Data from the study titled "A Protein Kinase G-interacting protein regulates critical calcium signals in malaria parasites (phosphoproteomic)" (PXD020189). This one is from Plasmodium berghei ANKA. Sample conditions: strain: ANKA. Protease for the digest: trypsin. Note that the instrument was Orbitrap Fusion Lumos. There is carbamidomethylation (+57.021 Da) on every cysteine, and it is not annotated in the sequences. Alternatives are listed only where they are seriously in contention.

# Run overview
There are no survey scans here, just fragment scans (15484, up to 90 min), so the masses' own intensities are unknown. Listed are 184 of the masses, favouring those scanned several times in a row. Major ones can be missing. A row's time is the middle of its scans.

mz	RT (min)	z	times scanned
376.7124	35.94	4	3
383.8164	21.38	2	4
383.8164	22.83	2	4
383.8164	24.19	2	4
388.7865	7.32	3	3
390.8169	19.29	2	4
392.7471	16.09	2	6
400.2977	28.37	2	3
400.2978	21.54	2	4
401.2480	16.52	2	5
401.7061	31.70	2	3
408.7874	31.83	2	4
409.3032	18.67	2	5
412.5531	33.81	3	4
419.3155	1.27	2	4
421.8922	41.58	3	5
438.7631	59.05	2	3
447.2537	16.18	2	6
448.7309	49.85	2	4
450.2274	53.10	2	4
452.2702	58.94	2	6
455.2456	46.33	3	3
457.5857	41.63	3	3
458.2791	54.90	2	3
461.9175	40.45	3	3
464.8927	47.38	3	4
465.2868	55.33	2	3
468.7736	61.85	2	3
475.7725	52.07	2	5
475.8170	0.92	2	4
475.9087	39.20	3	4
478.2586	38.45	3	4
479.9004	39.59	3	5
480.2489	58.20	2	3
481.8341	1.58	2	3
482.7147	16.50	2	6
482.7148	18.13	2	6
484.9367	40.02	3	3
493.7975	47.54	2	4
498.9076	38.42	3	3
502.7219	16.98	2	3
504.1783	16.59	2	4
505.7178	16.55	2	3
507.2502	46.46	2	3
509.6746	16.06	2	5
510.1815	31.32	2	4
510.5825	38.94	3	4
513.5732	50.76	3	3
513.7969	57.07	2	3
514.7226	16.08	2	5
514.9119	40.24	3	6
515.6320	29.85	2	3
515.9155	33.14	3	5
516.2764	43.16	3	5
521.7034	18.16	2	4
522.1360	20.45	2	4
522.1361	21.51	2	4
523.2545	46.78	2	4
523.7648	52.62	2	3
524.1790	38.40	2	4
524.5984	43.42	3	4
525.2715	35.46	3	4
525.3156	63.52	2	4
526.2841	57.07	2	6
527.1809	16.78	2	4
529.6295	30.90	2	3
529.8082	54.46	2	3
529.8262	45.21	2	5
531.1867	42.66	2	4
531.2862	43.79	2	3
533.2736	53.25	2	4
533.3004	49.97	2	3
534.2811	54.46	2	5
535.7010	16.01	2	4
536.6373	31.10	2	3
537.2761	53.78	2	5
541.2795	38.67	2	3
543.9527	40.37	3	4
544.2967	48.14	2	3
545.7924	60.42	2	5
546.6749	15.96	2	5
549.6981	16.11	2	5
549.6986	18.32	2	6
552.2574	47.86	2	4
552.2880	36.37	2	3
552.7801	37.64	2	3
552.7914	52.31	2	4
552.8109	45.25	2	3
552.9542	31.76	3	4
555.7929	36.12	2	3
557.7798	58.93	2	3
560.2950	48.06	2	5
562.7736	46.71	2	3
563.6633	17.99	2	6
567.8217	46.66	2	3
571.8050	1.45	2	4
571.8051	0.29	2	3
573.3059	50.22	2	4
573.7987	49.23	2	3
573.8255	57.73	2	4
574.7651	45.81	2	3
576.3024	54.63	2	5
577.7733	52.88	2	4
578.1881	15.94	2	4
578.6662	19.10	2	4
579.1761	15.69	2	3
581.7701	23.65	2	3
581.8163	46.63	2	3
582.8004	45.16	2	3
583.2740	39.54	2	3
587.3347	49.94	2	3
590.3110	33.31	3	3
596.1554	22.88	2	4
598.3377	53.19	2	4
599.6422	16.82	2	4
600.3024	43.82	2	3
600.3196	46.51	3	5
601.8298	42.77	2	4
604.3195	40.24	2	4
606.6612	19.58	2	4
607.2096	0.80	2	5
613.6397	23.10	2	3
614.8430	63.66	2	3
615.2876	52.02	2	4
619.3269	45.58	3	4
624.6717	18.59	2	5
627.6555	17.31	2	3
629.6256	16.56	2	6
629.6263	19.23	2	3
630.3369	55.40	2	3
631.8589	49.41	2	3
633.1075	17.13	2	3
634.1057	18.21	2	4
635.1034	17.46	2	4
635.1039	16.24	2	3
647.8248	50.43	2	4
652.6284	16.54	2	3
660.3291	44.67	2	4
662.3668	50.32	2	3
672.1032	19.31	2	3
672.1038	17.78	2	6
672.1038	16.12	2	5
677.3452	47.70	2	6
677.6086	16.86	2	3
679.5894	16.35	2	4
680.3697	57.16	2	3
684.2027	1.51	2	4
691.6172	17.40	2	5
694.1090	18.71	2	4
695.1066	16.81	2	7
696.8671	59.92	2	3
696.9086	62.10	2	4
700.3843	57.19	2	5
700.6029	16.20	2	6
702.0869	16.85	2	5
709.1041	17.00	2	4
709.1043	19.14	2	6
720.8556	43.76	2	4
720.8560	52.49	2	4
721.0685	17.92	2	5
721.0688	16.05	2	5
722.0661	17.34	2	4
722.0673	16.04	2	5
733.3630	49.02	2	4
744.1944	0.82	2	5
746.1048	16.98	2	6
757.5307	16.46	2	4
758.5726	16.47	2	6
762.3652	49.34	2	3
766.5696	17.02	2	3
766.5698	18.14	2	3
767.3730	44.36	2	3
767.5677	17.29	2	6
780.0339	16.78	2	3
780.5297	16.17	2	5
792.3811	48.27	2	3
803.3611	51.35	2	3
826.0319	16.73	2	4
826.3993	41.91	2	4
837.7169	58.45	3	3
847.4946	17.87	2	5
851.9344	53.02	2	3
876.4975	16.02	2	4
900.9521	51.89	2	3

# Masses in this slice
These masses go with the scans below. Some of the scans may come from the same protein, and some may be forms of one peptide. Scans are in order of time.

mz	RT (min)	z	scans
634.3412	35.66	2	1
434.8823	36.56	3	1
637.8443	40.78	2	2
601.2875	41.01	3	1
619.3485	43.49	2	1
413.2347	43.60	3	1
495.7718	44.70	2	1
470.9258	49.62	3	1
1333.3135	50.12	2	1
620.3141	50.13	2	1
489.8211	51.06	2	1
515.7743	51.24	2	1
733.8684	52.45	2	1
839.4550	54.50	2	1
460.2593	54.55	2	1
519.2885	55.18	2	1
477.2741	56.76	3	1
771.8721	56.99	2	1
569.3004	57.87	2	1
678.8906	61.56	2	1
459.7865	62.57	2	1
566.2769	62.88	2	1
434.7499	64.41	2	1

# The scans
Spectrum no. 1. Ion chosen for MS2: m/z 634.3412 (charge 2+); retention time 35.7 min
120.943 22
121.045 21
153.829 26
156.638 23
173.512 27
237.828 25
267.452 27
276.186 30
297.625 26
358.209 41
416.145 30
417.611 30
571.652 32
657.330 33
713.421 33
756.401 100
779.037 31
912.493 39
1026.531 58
Sequence: GALGGGVVANNPNK (confidence 0.90)
Source protein: TOG domain-containing protein (PBANKA_1337500, A0A509AS96)
Annotated peaks: 756.401: y7; 1026.531: y11; 358.209: y3; 912.493: y9; 657.330: y6

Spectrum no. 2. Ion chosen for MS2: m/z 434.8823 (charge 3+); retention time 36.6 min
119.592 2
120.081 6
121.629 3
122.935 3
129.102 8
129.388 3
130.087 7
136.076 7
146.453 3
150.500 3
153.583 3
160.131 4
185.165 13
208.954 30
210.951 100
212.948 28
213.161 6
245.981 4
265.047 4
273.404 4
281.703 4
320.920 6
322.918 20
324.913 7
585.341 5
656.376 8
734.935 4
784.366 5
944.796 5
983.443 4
Sequence: unknown

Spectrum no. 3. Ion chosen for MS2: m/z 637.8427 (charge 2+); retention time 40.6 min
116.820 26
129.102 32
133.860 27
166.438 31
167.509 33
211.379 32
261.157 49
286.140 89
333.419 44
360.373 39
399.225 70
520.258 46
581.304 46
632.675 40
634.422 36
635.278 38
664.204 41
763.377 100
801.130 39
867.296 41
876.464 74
Sequence: IGDIIKDCVNK (confidence 0.99)
Source protein: TOG domain-containing protein (PBANKA_1337500, A0A509AS96)
Annotated peaks: 763.377: y6; 286.140: b3; 876.464: y7; 399.225: b4; 261.157: y2; 520.258: y4; 581.304: y10++; 635.278: y5; 129.102: y1-H2O

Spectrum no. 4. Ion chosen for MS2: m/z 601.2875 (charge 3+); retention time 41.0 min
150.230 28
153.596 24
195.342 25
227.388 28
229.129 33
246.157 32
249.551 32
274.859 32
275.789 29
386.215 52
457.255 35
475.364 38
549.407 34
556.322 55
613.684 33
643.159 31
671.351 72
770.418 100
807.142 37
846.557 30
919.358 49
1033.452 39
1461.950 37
Sequence: NKGDDQCTIVDVAPGGR (confidence 0.90)
Source protein: Niemann-Pick type C1-related protein, putative (PBANKA_0205900, A0A509AGL4)
Annotated peaks: 770.418: y8; 671.351: y7; 556.322: y6; 386.215: y4; 919.358: b8; 457.255: y5; 229.129: y5++

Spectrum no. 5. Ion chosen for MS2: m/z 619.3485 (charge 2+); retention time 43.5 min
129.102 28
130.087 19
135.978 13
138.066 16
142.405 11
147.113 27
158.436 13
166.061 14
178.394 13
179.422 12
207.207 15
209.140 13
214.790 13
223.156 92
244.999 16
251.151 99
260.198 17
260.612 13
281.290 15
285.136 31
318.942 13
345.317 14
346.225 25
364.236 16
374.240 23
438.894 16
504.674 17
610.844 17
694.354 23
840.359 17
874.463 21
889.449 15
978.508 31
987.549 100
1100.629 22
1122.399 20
Sequence: HLLNDTVANIK (confidence 0.99)
Source protein: TOG domain-containing protein (PBANKA_1337500, A0A509AS96)
Annotated peaks: 987.549: y9; 251.151: b2; 223.156: a2; 978.508: b9; 129.102: y1-H2O; 147.113: y1; 346.225: b3-H2O; 374.240: y3; 694.354: b6; 1100.629: y10; 874.463: y8; 130.087: y1-NH3; 260.198: y2; 364.236: b3

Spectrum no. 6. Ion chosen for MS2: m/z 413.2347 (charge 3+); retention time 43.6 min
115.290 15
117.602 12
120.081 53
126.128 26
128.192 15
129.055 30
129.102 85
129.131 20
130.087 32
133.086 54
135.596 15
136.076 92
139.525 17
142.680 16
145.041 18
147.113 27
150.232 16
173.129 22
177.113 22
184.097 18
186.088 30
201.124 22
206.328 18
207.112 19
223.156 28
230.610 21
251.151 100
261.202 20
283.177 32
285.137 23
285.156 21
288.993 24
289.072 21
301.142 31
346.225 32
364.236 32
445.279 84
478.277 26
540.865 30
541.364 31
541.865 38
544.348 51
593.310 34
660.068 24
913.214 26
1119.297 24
Same neutral mass as scan 5, in a different charge state and at about the same time. The peaks in common include that scan's b2, b3 and y1.
Sequence: HLLNDTVANIK (confidence 0.99)
Source protein: TOG domain-containing protein (PBANKA_1337500, A0A509AS96)
Annotated peaks: 251.151: b2; 129.102: y1-H2O; 445.279: y4; 544.348: y5; 593.310: b5; 346.225: b3-H2O; 364.236: b3; 130.087: y1-NH3; 223.156: a2; 147.113: y1; 478.277: b4; 285.156: int. VAN

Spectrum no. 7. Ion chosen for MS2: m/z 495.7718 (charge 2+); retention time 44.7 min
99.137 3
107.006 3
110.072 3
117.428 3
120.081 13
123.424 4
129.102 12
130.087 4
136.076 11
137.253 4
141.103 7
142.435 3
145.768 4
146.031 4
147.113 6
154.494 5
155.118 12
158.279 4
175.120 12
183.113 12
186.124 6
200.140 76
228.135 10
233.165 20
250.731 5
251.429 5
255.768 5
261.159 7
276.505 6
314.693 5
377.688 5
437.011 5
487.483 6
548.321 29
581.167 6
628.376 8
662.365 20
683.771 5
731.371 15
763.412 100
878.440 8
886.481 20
Sequence: NITNPYLR (confidence 0.65); or another sequence or form (confidence 0.35)
Source protein: Tryptophan-rich protein (PBANKA_0623100, A0A509AI62), if the peptide is right
Annotated peaks: 763.412: y6; 200.140: a2; 548.321: y4; 662.365: y5; 175.120: y1; 136.076: Y immonium; 228.135: b2

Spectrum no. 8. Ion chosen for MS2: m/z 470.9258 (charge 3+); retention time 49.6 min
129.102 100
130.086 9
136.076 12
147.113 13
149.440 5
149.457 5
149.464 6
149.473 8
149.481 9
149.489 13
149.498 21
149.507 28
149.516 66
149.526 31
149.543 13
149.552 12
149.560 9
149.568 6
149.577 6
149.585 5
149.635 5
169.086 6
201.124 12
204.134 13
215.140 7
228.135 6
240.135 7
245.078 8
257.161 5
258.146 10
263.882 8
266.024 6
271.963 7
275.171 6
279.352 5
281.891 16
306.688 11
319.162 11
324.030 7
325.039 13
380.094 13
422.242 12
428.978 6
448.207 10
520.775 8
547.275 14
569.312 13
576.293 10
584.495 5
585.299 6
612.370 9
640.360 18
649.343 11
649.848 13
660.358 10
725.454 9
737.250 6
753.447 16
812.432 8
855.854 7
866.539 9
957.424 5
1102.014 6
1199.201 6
Sequence: LKEDLDKFFQK (confidence 0.90)
Source protein: TOG domain-containing protein (PBANKA_1337500, A0A509AS96)
Annotated peaks: 129.102: y1-H2O; 569.312: y4; 147.113: y1; 649.848: y10++ iso1; 422.242: y3; 649.343: y10++; 576.293: y9-H2O++; 258.146: y2-NH3; 130.086: y1-NH3; 812.432: y6; 520.775: y8++; 275.171: y2; 585.299: y9++; 257.161: y2-H2O

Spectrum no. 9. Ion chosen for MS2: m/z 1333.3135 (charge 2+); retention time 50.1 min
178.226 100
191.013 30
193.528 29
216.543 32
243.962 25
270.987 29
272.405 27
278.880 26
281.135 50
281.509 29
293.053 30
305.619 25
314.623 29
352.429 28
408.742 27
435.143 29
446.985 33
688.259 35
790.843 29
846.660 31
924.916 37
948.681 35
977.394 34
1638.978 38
Sequence: unknown

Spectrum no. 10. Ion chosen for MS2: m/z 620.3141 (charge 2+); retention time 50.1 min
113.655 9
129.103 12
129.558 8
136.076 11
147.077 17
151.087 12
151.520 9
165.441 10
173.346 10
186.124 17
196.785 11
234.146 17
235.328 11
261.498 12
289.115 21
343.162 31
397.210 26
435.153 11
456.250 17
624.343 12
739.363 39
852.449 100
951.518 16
Sequence: SSNVLDNIYSK (confidence 0.99)
Source protein: TOG domain-containing protein (PBANKA_1337500, A0A509AS96)
Annotated peaks: 852.449: y7; 739.363: y6; 343.162: int. LDN; 397.210: y3; 289.115: b3; 234.146: y2; 147.077: a2; 456.250: int. LDNI; 951.518: y8; 624.343: y5; 129.103: y1-H2O; 136.076: Y immonium

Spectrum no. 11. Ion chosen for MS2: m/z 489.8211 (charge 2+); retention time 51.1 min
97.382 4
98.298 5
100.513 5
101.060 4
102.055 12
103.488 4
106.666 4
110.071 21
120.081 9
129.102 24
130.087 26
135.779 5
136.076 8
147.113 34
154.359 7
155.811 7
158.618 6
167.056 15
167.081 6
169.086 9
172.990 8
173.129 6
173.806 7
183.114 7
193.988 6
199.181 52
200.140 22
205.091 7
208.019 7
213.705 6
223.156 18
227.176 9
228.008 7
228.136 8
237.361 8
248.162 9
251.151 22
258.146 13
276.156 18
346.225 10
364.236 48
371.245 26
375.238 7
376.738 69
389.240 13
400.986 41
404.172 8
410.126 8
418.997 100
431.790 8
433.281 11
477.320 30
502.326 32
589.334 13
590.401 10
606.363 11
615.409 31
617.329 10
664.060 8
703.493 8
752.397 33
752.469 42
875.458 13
Sequence: LLHILIEK (confidence 0.99)
Source protein: TOG domain-containing protein (PBANKA_1337500, A0A509AS96)
Annotated peaks: 376.738: y6++; 199.181: a2; 364.236: b3; 752.469: y6; 147.113: y1; 502.326: y4; 615.409: y5; 477.320: b4; 130.087: y1-NH3; 129.102: y1-H2O; 251.151: int. LH; 110.071: H immonium; 223.156: int. LH-CO; 276.156: y2; 258.146: y2-H2O; 389.240: y3; 102.055: E immonium; 433.281: y7++; 346.225: b3-H2O; 590.401: b5; 227.176: b2; 703.493: b6

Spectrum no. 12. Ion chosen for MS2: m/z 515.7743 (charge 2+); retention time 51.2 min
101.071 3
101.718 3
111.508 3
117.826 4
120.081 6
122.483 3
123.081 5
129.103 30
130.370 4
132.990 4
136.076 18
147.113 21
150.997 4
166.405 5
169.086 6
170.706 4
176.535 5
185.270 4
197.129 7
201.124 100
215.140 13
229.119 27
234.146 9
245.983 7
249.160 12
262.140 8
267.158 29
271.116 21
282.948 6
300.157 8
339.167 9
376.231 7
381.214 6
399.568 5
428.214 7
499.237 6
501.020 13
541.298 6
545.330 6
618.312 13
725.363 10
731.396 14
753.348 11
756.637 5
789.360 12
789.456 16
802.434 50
Sequence: DIALDQIDK (confidence 0.99)
Source protein: TOG domain-containing protein (PBANKA_1337500, A0A509AS96)
Annotated peaks: 201.124: a2; 802.434: y7; 129.103: y1-H2O; 229.119: b2; 147.113: y1; 731.396: y6; 618.312: y5; 262.140: y2; 300.157: b3; 428.214: int. ALDQ; 101.071: Q immonium

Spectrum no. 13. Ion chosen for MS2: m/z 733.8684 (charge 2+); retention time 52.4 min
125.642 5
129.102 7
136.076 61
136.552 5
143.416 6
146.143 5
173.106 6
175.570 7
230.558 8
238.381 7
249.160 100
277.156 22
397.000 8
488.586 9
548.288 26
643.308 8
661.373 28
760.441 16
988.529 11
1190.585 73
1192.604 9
Sequence: YISDNNVICQLK (confidence 0.90)
Source protein: TOG domain-containing protein (PBANKA_1337500, A0A509AS96)
Annotated peaks: 249.160: a2; 1190.585: y10; 136.076: Y immonium; 661.373: y5; 548.288: y4; 277.156: b2; 760.441: y6; 988.529: y8; 129.102: y1-H2O

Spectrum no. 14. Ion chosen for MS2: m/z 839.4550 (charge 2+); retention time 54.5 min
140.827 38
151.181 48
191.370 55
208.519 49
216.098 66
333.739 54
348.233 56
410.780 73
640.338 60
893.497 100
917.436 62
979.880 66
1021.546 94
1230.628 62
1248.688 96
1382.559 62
Sequence: QSTINLQSSSASILTK (confidence 0.90)
Source protein: TOG domain-containing protein (PBANKA_1337500, A0A509AS96)
Annotated peaks: 893.497: y9; 1248.688: y12; 1021.546: y10; 216.098: b2; 640.338: b6-NH3

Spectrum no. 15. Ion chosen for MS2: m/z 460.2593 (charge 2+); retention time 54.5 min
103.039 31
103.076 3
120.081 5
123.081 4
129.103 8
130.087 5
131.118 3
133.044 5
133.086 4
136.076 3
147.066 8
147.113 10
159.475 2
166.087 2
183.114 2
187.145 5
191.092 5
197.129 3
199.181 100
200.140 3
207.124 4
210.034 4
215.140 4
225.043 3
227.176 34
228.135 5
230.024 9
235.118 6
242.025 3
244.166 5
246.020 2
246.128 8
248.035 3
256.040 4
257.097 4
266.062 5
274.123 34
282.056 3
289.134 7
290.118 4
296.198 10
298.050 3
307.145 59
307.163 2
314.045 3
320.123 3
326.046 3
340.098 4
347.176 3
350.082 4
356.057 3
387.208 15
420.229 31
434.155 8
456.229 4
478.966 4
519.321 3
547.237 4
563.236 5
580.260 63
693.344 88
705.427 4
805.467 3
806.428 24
Sequence: LLICICK (confidence 0.98)
Source protein: TOG domain-containing protein (PBANKA_1337500, A0A509AS96)
Annotated peaks: 199.181: a2; 693.344: y5; 580.260: y4; 307.145: y2; 227.176: b2; 274.123: int. IC; 420.229: y3; 806.428: y6; 387.208: int. LIC; 147.113: y1; 434.155: int. CIC; 246.128: int. IC-CO; 129.103: y1-H2O; 289.134: y2-H2O; 563.236: y4-NH3; 133.044: C(cam) immonium; 130.087: y1-NH3; 547.237: int. ICIC; 290.118: y2-NH3; 347.176: y5++

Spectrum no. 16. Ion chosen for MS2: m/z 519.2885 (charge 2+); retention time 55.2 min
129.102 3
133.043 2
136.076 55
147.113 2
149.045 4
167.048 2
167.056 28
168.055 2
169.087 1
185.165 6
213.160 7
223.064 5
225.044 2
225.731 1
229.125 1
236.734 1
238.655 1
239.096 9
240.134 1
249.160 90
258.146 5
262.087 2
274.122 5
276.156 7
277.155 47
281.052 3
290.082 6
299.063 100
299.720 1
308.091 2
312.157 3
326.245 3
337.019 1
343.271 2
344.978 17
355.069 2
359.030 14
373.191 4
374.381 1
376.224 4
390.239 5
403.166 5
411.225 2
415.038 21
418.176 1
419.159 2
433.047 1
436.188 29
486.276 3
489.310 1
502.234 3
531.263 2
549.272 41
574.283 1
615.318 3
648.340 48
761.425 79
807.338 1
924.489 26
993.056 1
Sequence: IYIVLCEK (confidence 0.99)
Source protein: TOG domain-containing protein (PBANKA_1337500, A0A509AS96)
Annotated peaks: 249.160: a2; 761.425: y6; 136.076: Y immonium; 648.340: y5; 277.155: b2; 549.272: y4; 436.188: y3; 924.489: y7; 213.160: int. IV; 276.156: y2; 290.082: int. CE; 185.165: int. IV-CO; 274.122: int. LC; 390.239: b3; 258.146: y2-H2O; 403.166: int. LCE; 373.191: int. VLC; 376.224: int. YIV; 326.245: int. IVL; 486.276: int. IVLC; 129.102: y1-H2O; 502.234: int. VLCE; 531.263: y4-H2O; 147.113: y1; 419.159: y3-NH3; 262.087: int. CE-CO; 133.043: C(cam) immonium; 489.310: b4; 418.176: y3-H2O

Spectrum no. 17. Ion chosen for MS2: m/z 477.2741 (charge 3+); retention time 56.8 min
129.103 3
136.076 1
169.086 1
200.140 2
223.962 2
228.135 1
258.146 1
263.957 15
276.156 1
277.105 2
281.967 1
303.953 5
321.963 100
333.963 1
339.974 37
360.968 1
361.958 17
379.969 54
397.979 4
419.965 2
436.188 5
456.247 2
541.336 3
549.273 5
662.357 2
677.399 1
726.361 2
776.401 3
Sequence: IKVEAINLLCEK (confidence 0.90)
Source protein: TOG domain-containing protein (PBANKA_1337500, A0A509AS96)
Annotated peaks: 436.188: y3; 549.273: y4; 776.401: y6; 129.103: y1-H2O; 541.336: b5; 662.357: y5; 258.146: y2-H2O; 276.156: y2

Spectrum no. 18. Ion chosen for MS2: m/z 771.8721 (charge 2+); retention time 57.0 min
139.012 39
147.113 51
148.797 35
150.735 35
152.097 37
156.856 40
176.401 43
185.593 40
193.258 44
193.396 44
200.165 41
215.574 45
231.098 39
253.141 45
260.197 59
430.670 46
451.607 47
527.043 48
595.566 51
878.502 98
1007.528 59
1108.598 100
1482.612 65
Sequence: ASEM[Oxidation]TEEYLNVLK (confidence 0.90)
Source protein: TOG domain-containing protein (PBANKA_1337500, A0A509AS96)
Annotated peaks: 1108.598: y9; 878.502: y7; 260.197: y2; 147.113: y1

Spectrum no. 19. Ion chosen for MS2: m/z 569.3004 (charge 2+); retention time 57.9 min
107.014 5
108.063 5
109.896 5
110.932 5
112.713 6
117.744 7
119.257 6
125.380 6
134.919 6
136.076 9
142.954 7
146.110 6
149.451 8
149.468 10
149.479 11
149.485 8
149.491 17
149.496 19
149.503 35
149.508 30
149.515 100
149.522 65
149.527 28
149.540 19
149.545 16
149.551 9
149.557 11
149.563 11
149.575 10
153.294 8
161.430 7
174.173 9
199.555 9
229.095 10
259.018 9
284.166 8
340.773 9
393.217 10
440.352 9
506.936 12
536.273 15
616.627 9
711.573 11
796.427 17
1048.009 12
Sequence: NNILFPYEK (confidence 0.90)
Source protein: Eukaryotic translation initiation factor 2-alpha kinase PK4 (PK4, A0A509AMC3)
Annotated peaks: 796.427: y6; 536.273: y4; 229.095: b2; 136.076: Y immonium

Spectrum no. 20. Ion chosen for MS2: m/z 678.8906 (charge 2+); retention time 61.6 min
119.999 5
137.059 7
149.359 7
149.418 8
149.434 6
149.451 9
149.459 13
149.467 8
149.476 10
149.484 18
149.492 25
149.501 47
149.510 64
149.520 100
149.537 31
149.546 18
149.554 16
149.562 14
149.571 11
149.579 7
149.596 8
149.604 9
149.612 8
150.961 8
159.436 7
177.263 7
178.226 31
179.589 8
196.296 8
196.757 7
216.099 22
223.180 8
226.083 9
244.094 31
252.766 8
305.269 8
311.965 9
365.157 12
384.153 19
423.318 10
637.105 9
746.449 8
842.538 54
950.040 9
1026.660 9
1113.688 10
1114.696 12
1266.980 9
Sequence: NESALPVVVSTLK (confidence 0.90)
Source protein: TOG domain-containing protein (PBANKA_1337500, A0A509AS96)
Annotated peaks: 842.538: y8; 244.094: b2; 216.099: a2; 384.153: b4-H2O; 1114.696: y11 iso1; 1113.688: y11; 1026.660: y10; 226.083: b2-H2O

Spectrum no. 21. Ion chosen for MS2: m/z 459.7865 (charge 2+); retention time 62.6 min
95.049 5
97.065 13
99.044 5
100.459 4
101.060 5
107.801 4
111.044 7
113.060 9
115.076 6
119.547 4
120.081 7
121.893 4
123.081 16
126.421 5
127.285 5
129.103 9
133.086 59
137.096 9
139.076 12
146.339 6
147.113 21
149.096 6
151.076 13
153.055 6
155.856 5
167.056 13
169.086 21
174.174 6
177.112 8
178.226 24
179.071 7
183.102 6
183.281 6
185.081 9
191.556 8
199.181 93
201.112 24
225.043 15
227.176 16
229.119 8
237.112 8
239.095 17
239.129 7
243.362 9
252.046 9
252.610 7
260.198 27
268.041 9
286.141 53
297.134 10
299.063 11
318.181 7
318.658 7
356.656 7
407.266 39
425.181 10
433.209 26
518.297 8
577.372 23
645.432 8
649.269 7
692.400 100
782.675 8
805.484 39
Sequence: IIDGIFLK (confidence 0.99)
Source protein: Eukaryotic translation initiation factor 2-alpha kinase PK4 (PK4, A0A509AMC3)
Annotated peaks: 692.400: y6; 199.181: a2; 286.141: int. IDG; 805.484: y7; 407.266: y3; 260.198: y2; 433.209: int. DGIF; 577.372: y5; 147.113: y1; 227.176: b2; 129.103: y1-H2O; 318.181: int. GIF; 120.081: F immonium

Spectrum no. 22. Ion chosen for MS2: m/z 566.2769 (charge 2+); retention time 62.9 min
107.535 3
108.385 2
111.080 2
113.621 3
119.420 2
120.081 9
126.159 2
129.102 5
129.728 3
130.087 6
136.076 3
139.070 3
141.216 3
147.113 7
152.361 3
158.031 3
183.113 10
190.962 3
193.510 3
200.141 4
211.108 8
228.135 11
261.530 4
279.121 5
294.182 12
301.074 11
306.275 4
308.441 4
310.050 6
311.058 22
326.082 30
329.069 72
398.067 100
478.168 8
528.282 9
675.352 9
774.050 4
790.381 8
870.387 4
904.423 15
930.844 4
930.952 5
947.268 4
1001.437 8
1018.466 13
Sequence: LNNDFSFFK (confidence 0.99)
Source protein: TOG domain-containing protein (PBANKA_1337500, A0A509AS96)
Annotated peaks: 904.423: y7; 1018.466: y8; 294.182: y2; 228.135: b2; 675.352: y5; 528.282: y4; 120.081: F immonium; 790.381: y6; 211.108: b2-NH3; 1001.437: y8-NH3; 147.113: y1; 130.087: y1-NH3; 129.102: y1-H2O; 200.141: a2

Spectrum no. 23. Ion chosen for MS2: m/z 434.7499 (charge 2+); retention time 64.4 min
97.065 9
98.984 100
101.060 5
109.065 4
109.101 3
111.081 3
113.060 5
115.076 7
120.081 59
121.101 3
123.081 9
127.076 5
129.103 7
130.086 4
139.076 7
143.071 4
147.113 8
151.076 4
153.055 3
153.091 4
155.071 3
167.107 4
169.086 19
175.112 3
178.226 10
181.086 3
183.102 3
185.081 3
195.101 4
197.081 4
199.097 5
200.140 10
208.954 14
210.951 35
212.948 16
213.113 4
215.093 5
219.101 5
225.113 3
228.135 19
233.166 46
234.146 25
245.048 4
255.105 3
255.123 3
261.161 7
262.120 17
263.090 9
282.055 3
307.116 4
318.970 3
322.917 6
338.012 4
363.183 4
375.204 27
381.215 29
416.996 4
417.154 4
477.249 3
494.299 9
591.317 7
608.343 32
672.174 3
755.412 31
Sequence: LFNLFSK (confidence 0.99)
Source protein: TOG domain-containing protein (PBANKA_1337500, A0A509AS96)
Annotated peaks: 120.081: F immonium; 233.166: a2; 608.343: y5; 755.412: y6; 381.215: y3; 375.204: b3; 234.146: y2; 494.299: y4; 147.113: y1; 129.103: y1-H2O; 591.317: y5-NH3; 261.161: b2; 130.086: y1-NH3

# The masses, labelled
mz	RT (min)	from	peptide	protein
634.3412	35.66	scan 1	GALGGGVVANNPNK	TOG domain-containing protein (A0A509AS96)
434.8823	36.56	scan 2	not assigned	-
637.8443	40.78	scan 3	IGDIIKDCVNK	TOG domain-containing protein (A0A509AS96)
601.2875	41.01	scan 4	NKGDDQCTIVDVAPGGR	Niemann-Pick type C1-related protein, putative (A0A509AGL4)
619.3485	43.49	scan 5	HLLNDTVANIK	TOG domain-containing protein (A0A509AS96)
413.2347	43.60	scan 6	HLLNDTVANIK	TOG domain-containing protein (A0A509AS96)
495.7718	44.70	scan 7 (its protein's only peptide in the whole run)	NITNPYLR (uncertain)	Tryptophan-rich protein (A0A509AI62), if the peptide is right (rests on one peptide)
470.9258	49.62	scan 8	LKEDLDKFFQK	TOG domain-containing protein (A0A509AS96)
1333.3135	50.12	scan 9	not assigned	-
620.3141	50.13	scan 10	SSNVLDNIYSK	TOG domain-containing protein (A0A509AS96)
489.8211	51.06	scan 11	LLHILIEK	TOG domain-containing protein (A0A509AS96)
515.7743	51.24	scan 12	DIALDQIDK	TOG domain-containing protein (A0A509AS96)
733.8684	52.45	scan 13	YISDNNVICQLK	TOG domain-containing protein (A0A509AS96)
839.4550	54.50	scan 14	QSTINLQSSSASILTK	TOG domain-containing protein (A0A509AS96)
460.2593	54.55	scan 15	LLICICK	TOG domain-containing protein (A0A509AS96)
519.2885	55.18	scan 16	IYIVLCEK	TOG domain-containing protein (A0A509AS96)
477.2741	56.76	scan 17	IKVEAINLLCEK	TOG domain-containing protein (A0A509AS96)
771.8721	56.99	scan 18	ASEM[Oxidation]TEEYLNVLK	TOG domain-containing protein (A0A509AS96)
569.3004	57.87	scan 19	NNILFPYEK	PK4
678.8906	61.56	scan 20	NESALPVVVSTLK	TOG domain-containing protein (A0A509AS96)
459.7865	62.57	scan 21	IIDGIFLK	PK4
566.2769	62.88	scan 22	LNNDFSFFK	TOG domain-containing protein (A0A509AS96)
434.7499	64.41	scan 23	LFNLFSK	TOG domain-containing protein (A0A509AS96)

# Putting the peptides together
- Scans 1, 3, 5, 6, 8, 10, 11, 12, 13, 14, 15, 16, 17, 18, 20, 22 and 23: 16 peptides of TOG domain-containing protein (PBANKA_1337500, A0A509AS96). These scans cover residues 114-127, 236-260, 289-303, 539-550, 576-596, 687-697, 1014-1040, 1238-1248, 1353-1368, 1487-1497 and 1527-1535 of its 3198 residues.
- Scans 19 and 21: 2 peptides of Eukaryotic translation initiation factor 2-alpha kinase PK4 (PK4, A0A509AMC3). These scans cover residues 587-595 and 1448-1455 of its 2591 residues.